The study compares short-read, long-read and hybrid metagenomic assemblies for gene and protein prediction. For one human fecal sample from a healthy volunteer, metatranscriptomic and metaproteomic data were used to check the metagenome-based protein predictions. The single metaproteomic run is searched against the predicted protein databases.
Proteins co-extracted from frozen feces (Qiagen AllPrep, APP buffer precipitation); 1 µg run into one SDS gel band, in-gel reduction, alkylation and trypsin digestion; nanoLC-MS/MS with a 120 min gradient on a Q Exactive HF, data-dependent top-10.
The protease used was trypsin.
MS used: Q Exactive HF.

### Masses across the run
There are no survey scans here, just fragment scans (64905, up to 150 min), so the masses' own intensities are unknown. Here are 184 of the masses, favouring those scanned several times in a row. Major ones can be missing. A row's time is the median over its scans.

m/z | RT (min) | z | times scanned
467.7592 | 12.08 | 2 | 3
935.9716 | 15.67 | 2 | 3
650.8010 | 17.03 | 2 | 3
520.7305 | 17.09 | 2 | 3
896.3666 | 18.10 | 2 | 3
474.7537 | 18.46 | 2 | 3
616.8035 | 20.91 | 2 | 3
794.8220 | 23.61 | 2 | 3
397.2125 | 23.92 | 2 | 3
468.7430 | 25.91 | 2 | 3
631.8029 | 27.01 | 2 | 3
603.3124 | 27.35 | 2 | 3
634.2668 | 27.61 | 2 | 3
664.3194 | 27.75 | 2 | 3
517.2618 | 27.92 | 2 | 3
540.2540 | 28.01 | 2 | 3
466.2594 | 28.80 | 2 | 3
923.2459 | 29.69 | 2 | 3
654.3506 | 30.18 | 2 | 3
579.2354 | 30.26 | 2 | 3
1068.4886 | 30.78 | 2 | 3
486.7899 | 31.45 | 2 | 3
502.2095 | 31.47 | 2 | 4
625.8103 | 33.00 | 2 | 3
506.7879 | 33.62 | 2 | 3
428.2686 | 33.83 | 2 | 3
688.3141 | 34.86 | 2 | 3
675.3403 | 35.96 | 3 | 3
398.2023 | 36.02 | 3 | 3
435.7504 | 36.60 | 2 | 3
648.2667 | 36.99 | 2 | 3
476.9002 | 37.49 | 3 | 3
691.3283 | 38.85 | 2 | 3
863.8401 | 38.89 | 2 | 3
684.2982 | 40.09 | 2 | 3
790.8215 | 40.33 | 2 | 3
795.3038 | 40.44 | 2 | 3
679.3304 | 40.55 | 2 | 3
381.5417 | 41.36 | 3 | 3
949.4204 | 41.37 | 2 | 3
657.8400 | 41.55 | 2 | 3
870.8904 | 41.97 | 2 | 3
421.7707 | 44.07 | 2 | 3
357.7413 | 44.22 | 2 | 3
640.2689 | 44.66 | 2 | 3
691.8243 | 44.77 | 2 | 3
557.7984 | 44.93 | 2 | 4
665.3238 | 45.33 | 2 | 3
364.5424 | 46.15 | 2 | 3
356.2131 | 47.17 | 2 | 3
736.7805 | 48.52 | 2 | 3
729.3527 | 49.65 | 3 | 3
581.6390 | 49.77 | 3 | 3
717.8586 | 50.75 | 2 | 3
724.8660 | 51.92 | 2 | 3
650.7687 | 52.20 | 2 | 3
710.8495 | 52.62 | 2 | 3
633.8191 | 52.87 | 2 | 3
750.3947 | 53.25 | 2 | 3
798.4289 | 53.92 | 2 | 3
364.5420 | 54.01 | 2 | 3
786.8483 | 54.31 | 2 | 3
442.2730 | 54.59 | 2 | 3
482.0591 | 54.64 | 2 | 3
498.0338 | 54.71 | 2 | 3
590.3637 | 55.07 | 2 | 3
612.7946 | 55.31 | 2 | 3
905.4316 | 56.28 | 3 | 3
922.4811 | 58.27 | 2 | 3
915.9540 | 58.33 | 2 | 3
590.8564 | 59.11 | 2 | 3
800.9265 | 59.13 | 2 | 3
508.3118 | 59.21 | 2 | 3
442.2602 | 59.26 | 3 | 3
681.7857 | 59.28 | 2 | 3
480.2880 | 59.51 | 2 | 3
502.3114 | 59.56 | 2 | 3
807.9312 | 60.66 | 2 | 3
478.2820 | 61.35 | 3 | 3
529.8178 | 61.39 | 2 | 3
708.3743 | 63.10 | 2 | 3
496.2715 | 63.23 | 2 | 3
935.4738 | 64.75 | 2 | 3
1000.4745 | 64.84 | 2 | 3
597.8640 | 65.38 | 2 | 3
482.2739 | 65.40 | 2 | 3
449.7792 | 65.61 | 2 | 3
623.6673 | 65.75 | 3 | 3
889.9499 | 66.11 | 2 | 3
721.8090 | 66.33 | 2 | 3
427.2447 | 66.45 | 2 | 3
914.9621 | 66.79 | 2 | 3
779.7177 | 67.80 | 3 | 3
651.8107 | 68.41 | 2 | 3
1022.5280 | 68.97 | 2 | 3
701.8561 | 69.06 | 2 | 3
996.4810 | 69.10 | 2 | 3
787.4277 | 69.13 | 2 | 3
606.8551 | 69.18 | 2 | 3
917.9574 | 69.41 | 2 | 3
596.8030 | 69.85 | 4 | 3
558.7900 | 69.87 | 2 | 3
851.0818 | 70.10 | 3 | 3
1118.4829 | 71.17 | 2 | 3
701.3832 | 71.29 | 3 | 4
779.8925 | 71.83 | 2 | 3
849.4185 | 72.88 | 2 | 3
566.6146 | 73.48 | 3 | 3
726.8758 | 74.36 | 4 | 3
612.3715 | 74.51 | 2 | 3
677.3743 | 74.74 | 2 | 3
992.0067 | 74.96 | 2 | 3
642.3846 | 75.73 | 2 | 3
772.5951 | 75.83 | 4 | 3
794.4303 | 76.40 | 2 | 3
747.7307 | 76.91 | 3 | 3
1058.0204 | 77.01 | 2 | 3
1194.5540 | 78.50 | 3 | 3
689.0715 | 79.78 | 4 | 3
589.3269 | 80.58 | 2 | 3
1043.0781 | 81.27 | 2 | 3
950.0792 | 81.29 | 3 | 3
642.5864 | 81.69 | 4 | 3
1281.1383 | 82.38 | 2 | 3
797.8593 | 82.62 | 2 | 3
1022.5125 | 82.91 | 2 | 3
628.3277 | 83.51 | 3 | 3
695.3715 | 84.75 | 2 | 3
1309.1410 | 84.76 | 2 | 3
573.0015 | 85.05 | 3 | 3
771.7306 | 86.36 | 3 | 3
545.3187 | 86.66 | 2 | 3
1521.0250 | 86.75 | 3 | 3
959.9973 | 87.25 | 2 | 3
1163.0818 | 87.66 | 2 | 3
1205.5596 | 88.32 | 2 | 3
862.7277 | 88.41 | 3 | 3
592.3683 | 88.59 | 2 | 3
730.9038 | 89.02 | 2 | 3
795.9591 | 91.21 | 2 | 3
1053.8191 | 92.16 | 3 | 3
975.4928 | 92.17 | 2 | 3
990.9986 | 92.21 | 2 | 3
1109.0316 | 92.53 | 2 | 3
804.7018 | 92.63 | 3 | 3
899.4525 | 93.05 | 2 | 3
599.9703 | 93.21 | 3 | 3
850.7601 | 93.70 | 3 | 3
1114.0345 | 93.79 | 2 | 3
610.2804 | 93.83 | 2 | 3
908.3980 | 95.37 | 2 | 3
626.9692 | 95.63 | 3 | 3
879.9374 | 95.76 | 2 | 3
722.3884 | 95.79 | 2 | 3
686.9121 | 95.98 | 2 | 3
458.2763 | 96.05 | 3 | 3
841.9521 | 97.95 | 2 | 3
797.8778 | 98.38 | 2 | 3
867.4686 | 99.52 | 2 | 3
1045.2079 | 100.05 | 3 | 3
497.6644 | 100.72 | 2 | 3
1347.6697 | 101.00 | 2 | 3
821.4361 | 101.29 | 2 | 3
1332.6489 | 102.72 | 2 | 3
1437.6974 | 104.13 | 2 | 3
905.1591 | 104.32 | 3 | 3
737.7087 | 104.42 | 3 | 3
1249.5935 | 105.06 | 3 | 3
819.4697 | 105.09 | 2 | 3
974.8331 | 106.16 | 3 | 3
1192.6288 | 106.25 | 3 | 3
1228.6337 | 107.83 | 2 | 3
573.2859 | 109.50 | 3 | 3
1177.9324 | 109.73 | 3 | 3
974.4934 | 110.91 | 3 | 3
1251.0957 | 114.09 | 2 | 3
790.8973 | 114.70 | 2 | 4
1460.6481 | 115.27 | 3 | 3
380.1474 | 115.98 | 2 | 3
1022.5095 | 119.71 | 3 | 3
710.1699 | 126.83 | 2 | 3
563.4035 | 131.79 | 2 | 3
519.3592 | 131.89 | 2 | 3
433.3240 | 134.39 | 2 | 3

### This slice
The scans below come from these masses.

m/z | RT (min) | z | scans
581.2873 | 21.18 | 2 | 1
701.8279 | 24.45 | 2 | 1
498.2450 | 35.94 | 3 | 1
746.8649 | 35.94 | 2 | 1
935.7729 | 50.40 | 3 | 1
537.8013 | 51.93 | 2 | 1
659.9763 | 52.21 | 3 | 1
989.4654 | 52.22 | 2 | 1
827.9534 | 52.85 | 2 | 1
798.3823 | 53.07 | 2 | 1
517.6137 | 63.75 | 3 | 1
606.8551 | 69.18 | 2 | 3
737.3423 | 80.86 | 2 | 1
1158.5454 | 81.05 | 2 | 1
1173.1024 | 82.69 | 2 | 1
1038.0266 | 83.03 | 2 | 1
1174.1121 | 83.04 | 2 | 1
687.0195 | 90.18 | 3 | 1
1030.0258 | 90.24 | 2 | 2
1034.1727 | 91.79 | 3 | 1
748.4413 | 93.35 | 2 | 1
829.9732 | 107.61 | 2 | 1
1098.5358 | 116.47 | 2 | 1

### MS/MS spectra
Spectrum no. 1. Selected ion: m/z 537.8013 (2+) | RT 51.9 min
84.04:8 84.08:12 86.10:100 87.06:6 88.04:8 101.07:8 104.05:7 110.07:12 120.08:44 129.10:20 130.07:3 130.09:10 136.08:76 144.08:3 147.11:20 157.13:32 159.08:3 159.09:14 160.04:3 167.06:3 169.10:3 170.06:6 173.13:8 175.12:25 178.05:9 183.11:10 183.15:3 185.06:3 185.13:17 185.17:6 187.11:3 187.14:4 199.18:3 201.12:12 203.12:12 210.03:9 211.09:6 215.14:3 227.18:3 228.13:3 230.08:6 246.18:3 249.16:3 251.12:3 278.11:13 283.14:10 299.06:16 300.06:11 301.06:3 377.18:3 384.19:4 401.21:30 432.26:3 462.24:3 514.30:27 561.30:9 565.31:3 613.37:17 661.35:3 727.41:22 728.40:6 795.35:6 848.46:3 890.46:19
Marked peaks:
175.12	y1
401.21	y3
514.30	y4
613.37	y5
727.41	y6
890.46	y7
185.13	b2
462.24	b4
561.30	b5
384.19	y3-NH3
157.13	a2
278.11	YN internal
377.18	YNV internal
84.04	Imm-E-H2O
86.10	Imm-L/I
87.06	Imm-N
136.08	Imm-Y
Likeliest peptide: ALYNVIPER [almost certain, 99%]

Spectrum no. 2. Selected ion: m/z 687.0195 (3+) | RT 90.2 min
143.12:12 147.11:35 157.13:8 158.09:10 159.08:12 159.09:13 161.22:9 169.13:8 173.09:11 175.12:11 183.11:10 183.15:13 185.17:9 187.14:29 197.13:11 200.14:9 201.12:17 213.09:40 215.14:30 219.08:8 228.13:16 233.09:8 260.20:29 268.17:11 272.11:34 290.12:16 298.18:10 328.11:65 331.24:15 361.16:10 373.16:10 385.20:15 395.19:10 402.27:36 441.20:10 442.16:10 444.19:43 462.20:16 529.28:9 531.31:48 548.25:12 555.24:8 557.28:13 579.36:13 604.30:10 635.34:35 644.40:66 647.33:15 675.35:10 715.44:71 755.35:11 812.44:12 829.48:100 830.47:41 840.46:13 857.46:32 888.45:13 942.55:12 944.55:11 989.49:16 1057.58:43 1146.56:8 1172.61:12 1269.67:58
Marked peaks:
147.11	y1
260.20	y2
331.24	y3
402.27	y4
531.31	y5
644.40	y6
715.44	y7
829.48	y8
942.55	y9
1057.58	y10
1172.61	y11
1269.67	y12
635.34	y12 2+
159.08	b2
290.12	b3
361.16	b4
462.20	b5
812.44	y8-NH3
272.11	b3-H2O
444.19	b5-H2O
557.28	b6-H2O
173.09	AT internal
187.14	TI-CO internal
197.13	TI-H2O internal
200.14	LN-CO internal
213.09	PD internal
215.14	TI internal
219.08	SM internal
228.13	LN internal
328.11	PDD internal
441.20	PDDL internal
442.16	NPDD internal
555.24	PDDLN internal
Likeliest peptide: ASMATITNPDDLNALEAALK [almost certain, 99%]

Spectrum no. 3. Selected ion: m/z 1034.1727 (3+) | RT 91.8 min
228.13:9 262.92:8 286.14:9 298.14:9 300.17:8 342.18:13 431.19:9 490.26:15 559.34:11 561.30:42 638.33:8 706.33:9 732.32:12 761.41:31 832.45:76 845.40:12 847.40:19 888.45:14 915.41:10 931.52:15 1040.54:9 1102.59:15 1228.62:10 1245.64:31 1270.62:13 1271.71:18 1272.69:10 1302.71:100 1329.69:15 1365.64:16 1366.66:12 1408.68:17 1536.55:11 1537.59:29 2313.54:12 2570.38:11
Marked peaks:
490.26	y5
561.30	y6
761.41	y8
832.45	y9
931.52	y10
1245.64	y13
1408.68	y14
847.40	b7
1228.62	y13-NH3
888.45	y18-H2O 2+
228.13	NI internal
300.17	WI internal
Likeliest peptide: FVEGDWISIDGSTGNIYGEQVATVAATGNK via the M+1 peak [highly likely, 85%]

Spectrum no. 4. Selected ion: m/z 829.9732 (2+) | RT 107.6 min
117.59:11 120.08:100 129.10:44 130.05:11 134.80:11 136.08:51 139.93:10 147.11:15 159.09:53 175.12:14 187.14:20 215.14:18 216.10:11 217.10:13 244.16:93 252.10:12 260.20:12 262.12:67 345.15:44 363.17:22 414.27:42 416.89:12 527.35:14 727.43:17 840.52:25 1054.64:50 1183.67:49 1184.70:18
Marked peaks:
147.11	y1
244.16	y2
414.27	y4
527.35	y5
727.43	y7
840.52	y8
1054.64	y10
1183.67	y11
262.12	b2
363.17	b3
129.10	y1-H2O
345.15	b3-H2O
187.14	TL-CO internal
215.14	TL internal
120.08	Imm-F
Likeliest peptide: FNTLETLIEAIGLPK [almost certain, 99%]

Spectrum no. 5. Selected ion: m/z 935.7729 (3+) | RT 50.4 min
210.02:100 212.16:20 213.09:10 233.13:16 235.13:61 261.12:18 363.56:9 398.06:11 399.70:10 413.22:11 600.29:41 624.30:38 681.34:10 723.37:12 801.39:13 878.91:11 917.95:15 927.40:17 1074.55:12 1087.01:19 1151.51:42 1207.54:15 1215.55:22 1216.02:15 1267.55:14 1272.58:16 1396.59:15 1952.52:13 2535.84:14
Marked peaks:
413.22	y3
624.30	y5
723.37	y6
1087.01	y18 2+
1151.51	y19 2+
1216.02	y20 2+
1272.58	y21 2+
261.12	b2
1207.54	b9-NH3
233.13	a2
Likeliest peptide: YPIEEYC(+57.02)LRPTQVDSN(+0.98)DVPNHEK via the M+1 peak [more likely than not, 65%] / YPIEEYC(+57.02)LRPTQ(+0.98)VDSNDVPNHEK via the M+1 peak [less likely, 20%]

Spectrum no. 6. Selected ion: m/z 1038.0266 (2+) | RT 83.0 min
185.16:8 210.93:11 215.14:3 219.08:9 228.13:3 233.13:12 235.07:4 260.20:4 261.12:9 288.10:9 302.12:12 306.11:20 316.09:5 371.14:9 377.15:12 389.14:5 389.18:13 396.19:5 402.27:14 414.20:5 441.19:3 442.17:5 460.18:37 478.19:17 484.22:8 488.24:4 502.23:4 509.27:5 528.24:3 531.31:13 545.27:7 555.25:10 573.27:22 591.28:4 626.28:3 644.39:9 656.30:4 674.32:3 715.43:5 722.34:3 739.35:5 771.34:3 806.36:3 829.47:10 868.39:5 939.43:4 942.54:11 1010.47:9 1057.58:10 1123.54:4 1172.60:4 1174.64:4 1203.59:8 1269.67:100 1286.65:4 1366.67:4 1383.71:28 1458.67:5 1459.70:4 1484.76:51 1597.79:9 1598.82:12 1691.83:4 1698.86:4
Relative to scan 2, the neutral mass is about 16.00 Da heavier. Recurring here: that scan's y5, y6, y7, y8, y9, y10, y11 and y12. Moved by the same mass: that scan's b3 to 306.11, b5 to 478.19.
Marked peaks:
260.20	y2
402.27	y4
531.31	y5
644.39	y6
715.43	y7
829.47	y8
942.54	y9
1057.58	y10
1172.60	y11
1269.67	y12
1383.71	y13
1484.76	y14
1698.86	y16
306.11	b3
377.15	b4
478.19	b5
591.28	b6
806.36	b8
1366.67	y13-NH3
288.10	b3-H2O
414.20	b5-CH4SO
460.18	b5-H2O
573.27	b6-H2O
674.32	b7-H2O
215.14	TI internal
219.08	M(+15.99)A internal
228.13	LN internal
235.07	SM(+15.99) internal
441.19	PDDL internal
626.28	PDDLNA internal
Likeliest peptide: ASM(+15.99)ATITNPDDLNALEAALK [highly likely, 90%]

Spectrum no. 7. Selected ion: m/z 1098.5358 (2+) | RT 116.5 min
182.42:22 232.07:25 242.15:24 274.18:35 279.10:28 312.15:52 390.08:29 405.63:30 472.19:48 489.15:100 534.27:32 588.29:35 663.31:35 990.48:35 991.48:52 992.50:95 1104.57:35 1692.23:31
Marked peaks: none
Likeliest peptide: unknown

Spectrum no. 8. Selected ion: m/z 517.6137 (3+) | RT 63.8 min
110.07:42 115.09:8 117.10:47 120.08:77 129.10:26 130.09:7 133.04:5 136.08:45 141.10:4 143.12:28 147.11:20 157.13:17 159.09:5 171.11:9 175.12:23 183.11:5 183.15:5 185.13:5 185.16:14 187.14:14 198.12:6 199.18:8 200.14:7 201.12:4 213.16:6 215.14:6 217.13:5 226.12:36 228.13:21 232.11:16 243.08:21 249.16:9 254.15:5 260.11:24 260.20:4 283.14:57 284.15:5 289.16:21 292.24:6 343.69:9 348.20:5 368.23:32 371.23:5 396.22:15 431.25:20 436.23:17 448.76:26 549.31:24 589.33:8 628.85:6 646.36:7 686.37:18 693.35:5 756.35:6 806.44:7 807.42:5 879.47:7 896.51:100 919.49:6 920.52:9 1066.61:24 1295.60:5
Marked peaks:
175.12	y1
289.16	y2
436.23	y3
549.31	y4
686.37	y5
343.69	y5 2+
896.51	y7
448.76	y7 2+
1066.61	y9
646.36	y11 2+
431.25	y11 3+
260.11	b2
879.47	y7-NH3
589.33	y10-NH3 2+
232.11	a2
143.12	GI-CO internal
171.11	GI internal
198.12	PQ-CO internal
226.12	PQ internal
283.14	PQG internal
348.20	PLH internal
396.22	PQGI internal
110.07	Imm-H
120.08	Imm-F
133.04	Imm-C(cam)
Likeliest peptide: VC(+57.02)PQGIPLHLFNR [almost certain, 99%]

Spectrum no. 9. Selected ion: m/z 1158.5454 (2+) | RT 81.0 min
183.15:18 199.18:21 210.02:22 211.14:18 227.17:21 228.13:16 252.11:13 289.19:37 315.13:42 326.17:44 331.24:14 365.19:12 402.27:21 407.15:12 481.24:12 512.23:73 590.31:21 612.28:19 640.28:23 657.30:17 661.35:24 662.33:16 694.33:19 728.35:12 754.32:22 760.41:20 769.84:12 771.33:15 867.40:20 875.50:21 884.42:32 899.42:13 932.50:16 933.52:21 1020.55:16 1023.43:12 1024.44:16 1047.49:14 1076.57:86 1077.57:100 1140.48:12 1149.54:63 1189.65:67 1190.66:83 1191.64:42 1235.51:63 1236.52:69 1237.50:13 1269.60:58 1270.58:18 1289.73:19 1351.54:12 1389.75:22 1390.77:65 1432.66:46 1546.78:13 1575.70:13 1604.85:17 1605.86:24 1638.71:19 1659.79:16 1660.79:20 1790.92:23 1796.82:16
Marked peaks:
289.19	y3
590.31	y6
661.35	y7
760.41	y8
1269.60	y13
1432.66	y14
1659.79	y16
1796.82	y17
407.15	b3
657.30	b5
771.33	b6
884.42	b7
1047.49	b8
640.28	b5-NH3
754.32	b6-NH3
867.40	b7-NH3
769.84	b13-H2O 2+
1638.71	b14-NH3
1149.54	precursor-H2O 2+
365.19	IHN internal
1660.79	y16 13C
Likeliest peptide: QYDIHNLYGYSMAVATAEAAK [highly likely, 90%]

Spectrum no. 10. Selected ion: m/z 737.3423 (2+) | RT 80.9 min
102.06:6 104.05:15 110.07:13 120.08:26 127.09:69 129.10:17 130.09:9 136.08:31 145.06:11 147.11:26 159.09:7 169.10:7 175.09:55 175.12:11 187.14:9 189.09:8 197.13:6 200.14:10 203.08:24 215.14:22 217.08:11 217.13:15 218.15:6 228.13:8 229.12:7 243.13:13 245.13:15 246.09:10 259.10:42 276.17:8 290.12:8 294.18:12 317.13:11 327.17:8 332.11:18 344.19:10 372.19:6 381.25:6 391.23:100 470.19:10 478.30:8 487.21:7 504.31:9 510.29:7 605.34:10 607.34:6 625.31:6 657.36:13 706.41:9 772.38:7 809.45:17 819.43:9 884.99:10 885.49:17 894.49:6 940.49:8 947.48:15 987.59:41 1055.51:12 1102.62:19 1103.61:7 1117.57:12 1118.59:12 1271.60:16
Marked peaks:
147.11	y1
294.18	y2
391.23	y3
504.31	y4
809.45	y7
940.49	y8
1055.51	y9
290.12	b3
129.10	y1-H2O
130.09	y1-NH3
102.06	Imm-E
104.05	Imm-M
120.08	Imm-F
Likeliest peptide: SMAEDMGFTIPFK [almost certain, 99%]

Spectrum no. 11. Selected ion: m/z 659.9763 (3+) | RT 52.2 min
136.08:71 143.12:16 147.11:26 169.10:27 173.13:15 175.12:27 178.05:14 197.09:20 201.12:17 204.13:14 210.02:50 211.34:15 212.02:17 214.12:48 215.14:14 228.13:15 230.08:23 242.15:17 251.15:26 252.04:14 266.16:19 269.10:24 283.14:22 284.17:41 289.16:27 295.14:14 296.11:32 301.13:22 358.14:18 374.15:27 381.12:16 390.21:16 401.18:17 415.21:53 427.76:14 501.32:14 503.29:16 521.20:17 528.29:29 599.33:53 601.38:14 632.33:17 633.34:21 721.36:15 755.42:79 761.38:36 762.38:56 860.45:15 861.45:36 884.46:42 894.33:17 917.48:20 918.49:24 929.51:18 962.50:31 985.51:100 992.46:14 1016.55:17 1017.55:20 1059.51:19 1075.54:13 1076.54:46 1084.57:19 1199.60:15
Marked peaks:
147.11	y1
284.17	y2
415.21	y3
528.29	y4
599.33	y5
755.42	y7
884.46	y8
985.51	y9
1084.57	y10
1199.60	y11
721.36	y14 2+
214.12	b2
374.15	b3
894.33	b8
266.16	y2-H2O
197.09	b2-NH3
228.13	GVA internal
358.14	GAND internal
381.12	C(+57.02)YG internal
136.08	Imm-Y
Likeliest peptide: VNC(+57.02)YGANDVTEGVAIMHK [almost certain, 99%]

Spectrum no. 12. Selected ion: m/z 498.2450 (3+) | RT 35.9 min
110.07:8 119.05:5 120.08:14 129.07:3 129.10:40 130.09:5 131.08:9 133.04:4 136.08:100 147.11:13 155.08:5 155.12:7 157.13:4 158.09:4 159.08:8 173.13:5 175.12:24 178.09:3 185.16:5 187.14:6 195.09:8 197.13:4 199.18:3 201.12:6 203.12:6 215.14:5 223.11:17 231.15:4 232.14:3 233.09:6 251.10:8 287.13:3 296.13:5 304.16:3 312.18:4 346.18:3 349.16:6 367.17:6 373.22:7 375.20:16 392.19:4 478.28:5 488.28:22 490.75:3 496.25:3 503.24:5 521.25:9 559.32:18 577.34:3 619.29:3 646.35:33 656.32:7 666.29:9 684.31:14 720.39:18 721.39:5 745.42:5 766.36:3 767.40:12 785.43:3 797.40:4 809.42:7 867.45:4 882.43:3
Marked peaks:
175.12	y1
304.16	y2
375.20	y3
488.28	y4
559.32	y5
646.35	y6
809.42	y7
195.09	b2
296.13	b3
367.17	b4
521.25	b6
684.31	b7
158.09	y1-NH3
287.13	y2-NH3
349.16	b4-H2O
503.24	b6-H2O
656.32	a7
131.08	SA-CO internal
155.08	PG internal
159.08	SA internal
223.11	YS-CO internal
233.09	YS-H2O internal
251.10	YS internal
110.07	Imm-H
136.08	Imm-Y
Likeliest peptide: GHTAPGYYSALAER [almost certain, 99%]

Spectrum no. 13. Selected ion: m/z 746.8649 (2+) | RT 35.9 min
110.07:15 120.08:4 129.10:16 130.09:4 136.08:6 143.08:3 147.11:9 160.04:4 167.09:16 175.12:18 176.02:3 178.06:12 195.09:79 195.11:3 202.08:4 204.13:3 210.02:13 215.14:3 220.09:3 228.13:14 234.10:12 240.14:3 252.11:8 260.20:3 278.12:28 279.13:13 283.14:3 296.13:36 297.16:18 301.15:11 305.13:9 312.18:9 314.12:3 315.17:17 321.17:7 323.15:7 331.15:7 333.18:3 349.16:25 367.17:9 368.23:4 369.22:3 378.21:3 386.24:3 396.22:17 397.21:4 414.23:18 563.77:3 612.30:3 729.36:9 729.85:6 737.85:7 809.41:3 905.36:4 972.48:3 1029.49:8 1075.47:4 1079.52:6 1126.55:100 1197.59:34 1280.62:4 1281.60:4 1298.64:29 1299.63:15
The same neutral mass as scan 12, at another charge and at about the same time. Recurring here: scan 12's b2, b3, b4, y1 and y7.
Marked peaks:
175.12	y1
809.41	y7
972.48	y8
1029.49	y9
1126.55	y10
563.77	y10 2+
1197.59	y11
1298.64	y12
195.09	b2
296.13	b3
367.17	b4
1280.62	y12-H2O
1281.60	y12-NH3
278.12	b3-H2O
349.16	b4-H2O
167.09	a2
737.85	precursor-H2O 2+
110.07	Imm-H
136.08	Imm-Y
Likeliest peptide: GHTAPGYYSALAER [almost certain, 99%]

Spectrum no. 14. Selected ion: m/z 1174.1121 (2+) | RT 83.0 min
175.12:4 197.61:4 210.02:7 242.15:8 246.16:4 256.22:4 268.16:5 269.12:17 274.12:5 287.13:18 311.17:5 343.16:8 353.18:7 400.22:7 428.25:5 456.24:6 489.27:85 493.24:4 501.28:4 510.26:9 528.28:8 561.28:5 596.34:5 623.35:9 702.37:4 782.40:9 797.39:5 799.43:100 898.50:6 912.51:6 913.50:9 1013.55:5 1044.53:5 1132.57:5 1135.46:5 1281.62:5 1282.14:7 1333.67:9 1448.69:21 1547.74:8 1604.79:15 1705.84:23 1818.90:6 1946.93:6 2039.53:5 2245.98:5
Marked peaks:
489.27	y5
913.50	y9
1333.67	y13
1448.69	y14
1547.74	y15
1604.79	y16
1705.84	y17
1818.90	y18
1946.93	y20
287.13	b3
400.22	b4
528.28	b6
799.43	b9
898.50	b10
269.12	b3-H2O
510.26	b6-H2O
623.35	b7-H2O
782.40	b9-NH3
242.15	QI internal
343.16	PSSA internal
Likeliest peptide: GTQIGAITGVDGDFTLPN(+0.98)VPSSAK via the M+1 peak [highly likely, 90%]

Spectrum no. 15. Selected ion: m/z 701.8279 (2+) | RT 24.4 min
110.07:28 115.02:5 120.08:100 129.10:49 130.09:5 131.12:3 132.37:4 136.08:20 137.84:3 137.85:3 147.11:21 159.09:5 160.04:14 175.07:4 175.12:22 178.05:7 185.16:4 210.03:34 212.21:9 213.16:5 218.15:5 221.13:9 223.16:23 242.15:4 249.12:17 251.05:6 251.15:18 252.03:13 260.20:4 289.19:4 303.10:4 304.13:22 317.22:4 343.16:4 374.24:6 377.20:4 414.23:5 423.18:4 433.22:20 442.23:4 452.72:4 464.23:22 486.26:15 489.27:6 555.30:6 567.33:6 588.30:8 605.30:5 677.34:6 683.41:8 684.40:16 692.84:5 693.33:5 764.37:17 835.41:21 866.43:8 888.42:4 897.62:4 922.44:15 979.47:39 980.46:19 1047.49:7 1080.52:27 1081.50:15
Marked peaks:
147.11	y1
377.20	y3
464.23	y4
677.34	y6
764.37	y7
835.41	y8
922.44	y9
979.47	y10
1080.52	y11
175.07	b2
423.18	b4
129.10	y1-H2O
130.09	y1-NH3
452.72	y9-H2O 2+
605.30	y12-H2O 2+
304.13	b3-H2O
120.08	Imm-F
Likeliest peptide: SSFTGSASNVSTEK via the M+1 peak [almost certain, 99%]

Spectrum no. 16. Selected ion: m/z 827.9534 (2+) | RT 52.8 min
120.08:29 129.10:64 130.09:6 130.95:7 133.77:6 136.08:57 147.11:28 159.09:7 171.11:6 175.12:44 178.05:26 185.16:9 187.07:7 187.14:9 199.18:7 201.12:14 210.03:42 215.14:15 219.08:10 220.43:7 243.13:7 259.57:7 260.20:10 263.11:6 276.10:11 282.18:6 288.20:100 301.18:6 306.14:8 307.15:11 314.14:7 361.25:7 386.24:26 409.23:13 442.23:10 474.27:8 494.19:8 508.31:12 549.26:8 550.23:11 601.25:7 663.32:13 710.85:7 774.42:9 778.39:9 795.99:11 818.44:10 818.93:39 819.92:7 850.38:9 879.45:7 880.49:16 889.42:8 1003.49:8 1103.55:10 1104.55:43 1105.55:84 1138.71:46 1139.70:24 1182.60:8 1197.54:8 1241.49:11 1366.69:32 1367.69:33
Marked peaks:
175.12	y1
288.20	y2
474.27	y4
774.42	y7
889.42	y8
880.49	b8
1366.69	b13
818.44	precursor-H2O 2+
818.93	precursor-NH3 2+
282.18	PAI internal
1367.69	b13 13C
Likeliest peptide: RPAIVLDDVSNADLR via the M+1 peak [less likely, 35%]

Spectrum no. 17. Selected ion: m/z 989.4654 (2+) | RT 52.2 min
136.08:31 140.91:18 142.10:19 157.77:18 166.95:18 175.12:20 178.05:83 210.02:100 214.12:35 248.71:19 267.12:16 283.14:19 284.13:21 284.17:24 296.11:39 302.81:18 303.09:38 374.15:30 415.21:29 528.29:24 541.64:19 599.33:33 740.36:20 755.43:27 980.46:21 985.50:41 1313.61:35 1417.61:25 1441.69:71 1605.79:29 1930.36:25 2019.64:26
Same neutral mass as scan 11, in a different charge state and at about the same time. Recurring here: scan 11's b2, b3, y2, y3, y4, y5, y7 and y9.
Marked peaks:
284.17	y2
415.21	y3
528.29	y4
599.33	y5
755.43	y7
985.50	y9
1441.69	y14
214.12	b2
374.15	b3
980.46	precursor-H2O 2+
136.08	Imm-Y
Likeliest peptide: VNC(+57.02)YGANDVTEGVAIMHK [almost certain, 99%]

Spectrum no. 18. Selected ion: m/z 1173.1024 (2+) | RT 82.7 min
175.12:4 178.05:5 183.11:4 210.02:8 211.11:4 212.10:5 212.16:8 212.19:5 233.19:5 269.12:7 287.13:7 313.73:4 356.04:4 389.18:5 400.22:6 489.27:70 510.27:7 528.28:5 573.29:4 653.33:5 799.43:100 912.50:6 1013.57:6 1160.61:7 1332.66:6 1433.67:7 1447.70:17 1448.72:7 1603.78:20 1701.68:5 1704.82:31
Marked peaks:
489.27	y5
912.50	y9
1013.57	y10
1447.70	y14
1603.78	y16
1704.82	y17
287.13	b3
400.22	b4
528.28	b6
799.43	b9
1332.66	b14
1433.67	b15
269.12	b3-H2O
510.27	b6-H2O
212.10	PN internal
Likeliest peptide: GTQIGAITGVDGDFTLPNVPSSAK [highly likely, 90%]

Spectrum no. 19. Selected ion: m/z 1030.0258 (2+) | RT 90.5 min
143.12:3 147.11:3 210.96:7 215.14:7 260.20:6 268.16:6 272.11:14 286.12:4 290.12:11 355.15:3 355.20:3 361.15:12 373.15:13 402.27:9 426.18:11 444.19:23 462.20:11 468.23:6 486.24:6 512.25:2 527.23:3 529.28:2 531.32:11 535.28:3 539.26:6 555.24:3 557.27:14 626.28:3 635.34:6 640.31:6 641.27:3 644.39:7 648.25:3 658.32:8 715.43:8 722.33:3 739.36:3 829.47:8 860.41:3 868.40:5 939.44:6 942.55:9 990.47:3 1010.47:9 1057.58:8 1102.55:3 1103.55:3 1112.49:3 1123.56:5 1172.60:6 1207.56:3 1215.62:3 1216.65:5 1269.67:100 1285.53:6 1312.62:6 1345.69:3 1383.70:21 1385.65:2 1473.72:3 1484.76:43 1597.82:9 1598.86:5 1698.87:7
The same neutral mass as scan 2, at another charge and at about the same time. Shared peaks include that scan's y6, y7, y8, y9, y10, y11, y12 and y12 2+.
Marked peaks:
147.11	y1
260.20	y2
402.27	y4
531.32	y5
644.39	y6
715.43	y7
829.47	y8
942.55	y9
1057.58	y10
1172.60	y11
1269.67	y12
635.34	y12 2+
1383.70	y13
1484.76	y14
1597.82	y15
1698.87	y16
290.12	b3
361.15	b4
462.20	b5
272.11	b3-H2O
444.19	b5-H2O
557.27	b6-H2O
658.32	b7-H2O
215.14	TI internal
555.24	PDDLN internal
626.28	PDDLNA internal
Likeliest peptide: ASMATITNPDDLNALEAALK [almost certain, 99%]

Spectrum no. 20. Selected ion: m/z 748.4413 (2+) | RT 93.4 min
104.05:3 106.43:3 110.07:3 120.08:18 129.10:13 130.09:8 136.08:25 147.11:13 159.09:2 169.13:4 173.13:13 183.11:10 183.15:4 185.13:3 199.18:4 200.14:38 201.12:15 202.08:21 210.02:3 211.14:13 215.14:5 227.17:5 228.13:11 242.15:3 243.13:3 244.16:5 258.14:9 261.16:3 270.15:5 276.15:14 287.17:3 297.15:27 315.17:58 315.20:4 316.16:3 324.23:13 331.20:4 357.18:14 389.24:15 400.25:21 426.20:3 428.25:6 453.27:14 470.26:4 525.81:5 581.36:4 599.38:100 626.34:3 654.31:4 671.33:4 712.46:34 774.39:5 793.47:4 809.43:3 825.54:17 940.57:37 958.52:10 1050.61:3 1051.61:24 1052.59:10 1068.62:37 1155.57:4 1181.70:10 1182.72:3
Marked peaks:
147.11	y1
276.15	y2
389.24	y3
599.38	y5
712.46	y6
825.54	y7
940.57	y8
1068.62	y9
1181.70	y10
201.12	b2
315.17	b3
428.25	b4
671.33	b6
129.10	y1-H2O
130.09	y1-NH3
258.14	y2-H2O
581.36	y5-H2O
1050.61	y9-H2O
1051.61	y9-NH3
525.81	y9-H2O 2+
183.11	b2-H2O
297.15	b3-H2O
654.31	b6-NH3
173.13	a2
287.17	a3
400.25	a4
183.15	LP-CO internal
199.18	IL-CO internal
200.14	NI-CO internal
202.08	SN internal
211.14	LP internal
215.14	LE-CO internal
227.17	IL internal
228.13	NI internal
242.15	IQ internal
243.13	LE internal
324.23	ILP internal
357.18	IQD internal
453.27	PLLE internal
470.26	IQDI internal
Likeliest peptide: ISNIQDILPLLEK [almost certain, 99%]

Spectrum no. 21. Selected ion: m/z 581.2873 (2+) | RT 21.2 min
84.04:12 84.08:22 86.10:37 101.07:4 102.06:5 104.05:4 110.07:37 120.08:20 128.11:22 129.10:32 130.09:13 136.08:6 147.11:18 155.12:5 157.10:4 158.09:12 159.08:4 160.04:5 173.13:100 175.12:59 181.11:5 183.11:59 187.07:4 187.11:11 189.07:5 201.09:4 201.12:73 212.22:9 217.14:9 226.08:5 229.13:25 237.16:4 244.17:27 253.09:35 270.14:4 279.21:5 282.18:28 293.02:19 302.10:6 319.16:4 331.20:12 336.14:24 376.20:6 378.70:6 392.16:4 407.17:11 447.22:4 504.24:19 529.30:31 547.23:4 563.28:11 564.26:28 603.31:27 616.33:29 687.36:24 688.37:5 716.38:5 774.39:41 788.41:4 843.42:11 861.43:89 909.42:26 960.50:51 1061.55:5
Marked peaks:
147.11	y1
319.16	y3
447.22	y5
504.24	y6
603.31	y7
716.38	y8
843.42	b9
129.10	y1-H2O
130.09	y1-NH3
226.08	b2-H2O
102.06	a1
84.04	Imm-E-H2O
84.08	Imm-K-NH3
86.10	Imm-L/I
Likeliest peptide: ENTTIVGGAGDK [more likely than not, 65%]

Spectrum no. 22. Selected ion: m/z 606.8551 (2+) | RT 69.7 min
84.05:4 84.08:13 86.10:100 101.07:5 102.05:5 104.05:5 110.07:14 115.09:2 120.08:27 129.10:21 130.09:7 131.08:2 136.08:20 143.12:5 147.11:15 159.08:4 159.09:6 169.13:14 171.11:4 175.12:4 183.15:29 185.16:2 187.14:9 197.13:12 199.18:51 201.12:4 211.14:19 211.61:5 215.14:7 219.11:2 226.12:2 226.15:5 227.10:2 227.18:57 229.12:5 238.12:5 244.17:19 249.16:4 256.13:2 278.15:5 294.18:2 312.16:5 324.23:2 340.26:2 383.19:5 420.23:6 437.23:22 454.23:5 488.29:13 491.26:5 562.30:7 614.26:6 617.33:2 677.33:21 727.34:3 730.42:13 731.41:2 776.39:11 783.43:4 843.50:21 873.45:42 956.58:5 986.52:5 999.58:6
Marked peaks:
147.11	y1
420.23	y3
491.26	y4
562.30	y5
677.33	y6
776.39	y7
873.45	y8
437.23	y8 2+
986.52	y9
227.18	b2
340.26	b3
129.10	y1-H2O
130.09	y1-NH3
199.18	a2
169.13	PV-CO internal
183.15	LP-CO internal
197.13	PV internal
211.14	LP internal
312.16	PVD internal
324.23	LLP internal
383.19	PVDA internal
454.23	PVDAA internal
614.26	PVDAAC(+57.02) internal
84.08	Imm-K-NH3
86.10	Imm-L/I
Likeliest peptide: LLLPVDAAC(+57.02)IK [almost certain, 99%]

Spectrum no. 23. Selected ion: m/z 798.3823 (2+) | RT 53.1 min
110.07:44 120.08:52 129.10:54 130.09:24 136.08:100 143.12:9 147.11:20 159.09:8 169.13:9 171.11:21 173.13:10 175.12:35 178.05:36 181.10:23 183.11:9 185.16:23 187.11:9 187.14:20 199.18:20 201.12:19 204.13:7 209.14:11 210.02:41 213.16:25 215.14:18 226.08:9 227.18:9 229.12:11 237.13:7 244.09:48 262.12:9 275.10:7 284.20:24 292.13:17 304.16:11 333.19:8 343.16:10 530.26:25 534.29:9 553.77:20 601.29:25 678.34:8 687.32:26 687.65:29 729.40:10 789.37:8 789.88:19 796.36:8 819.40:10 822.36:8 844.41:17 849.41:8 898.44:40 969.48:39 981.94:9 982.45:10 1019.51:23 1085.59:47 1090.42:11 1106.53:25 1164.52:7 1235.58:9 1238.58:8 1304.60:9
Marked peaks:
175.12	y1
304.16	y2
678.34	y6
898.44	y8
969.48	y9
1106.53	y10
553.77	y10 2+
1235.58	y11
262.12	b3
687.32	y13-H2O 2+
789.37	precursor-H2O 2+
292.13	AGY internal
343.16	GGVE internal
110.07	Imm-H
120.08	Imm-F
136.08	Imm-Y
Likeliest peptide: FGGVEHAGYGLGFER [almost certain, 99%]

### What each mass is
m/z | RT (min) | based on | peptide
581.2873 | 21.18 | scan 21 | ENTTIVGGAGDK (uncertain)
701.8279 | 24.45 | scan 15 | SSFTGSASNVSTEK via the M+1 peak
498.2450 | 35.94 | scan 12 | GHTAPGYYSALAER
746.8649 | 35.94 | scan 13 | GHTAPGYYSALAER
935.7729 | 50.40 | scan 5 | YPIEEYC(+57.02)LRPTQVDSN(+0.98)DVPNHEK via the M+1 peak (uncertain)
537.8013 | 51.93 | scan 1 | ALYNVIPER
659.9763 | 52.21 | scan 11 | VNC(+57.02)YGANDVTEGVAIMHK
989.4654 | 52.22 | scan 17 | VNC(+57.02)YGANDVTEGVAIMHK
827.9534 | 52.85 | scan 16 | RPAIVLDDVSNADLR via the M+1 peak (only a guess)
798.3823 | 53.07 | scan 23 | FGGVEHAGYGLGFER
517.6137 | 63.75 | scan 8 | VC(+57.02)PQGIPLHLFNR
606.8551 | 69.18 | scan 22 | LLLPVDAAC(+57.02)IK
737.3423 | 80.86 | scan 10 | SMAEDMGFTIPFK
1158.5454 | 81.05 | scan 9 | QYDIHNLYGYSMAVATAEAAK
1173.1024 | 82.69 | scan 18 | GTQIGAITGVDGDFTLPNVPSSAK
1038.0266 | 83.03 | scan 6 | ASM(+15.99)ATITNPDDLNALEAALK
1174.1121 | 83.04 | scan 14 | GTQIGAITGVDGDFTLPN(+0.98)VPSSAK via the M+1 peak
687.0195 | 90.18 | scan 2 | ASMATITNPDDLNALEAALK
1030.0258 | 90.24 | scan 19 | ASMATITNPDDLNALEAALK
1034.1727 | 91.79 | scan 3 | FVEGDWISIDGSTGNIYGEQVATVAATGNK via the M+1 peak
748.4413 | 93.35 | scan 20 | ISNIQDILPLLEK
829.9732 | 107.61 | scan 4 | FNTLETLIEAIGLPK
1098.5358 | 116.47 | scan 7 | unassigned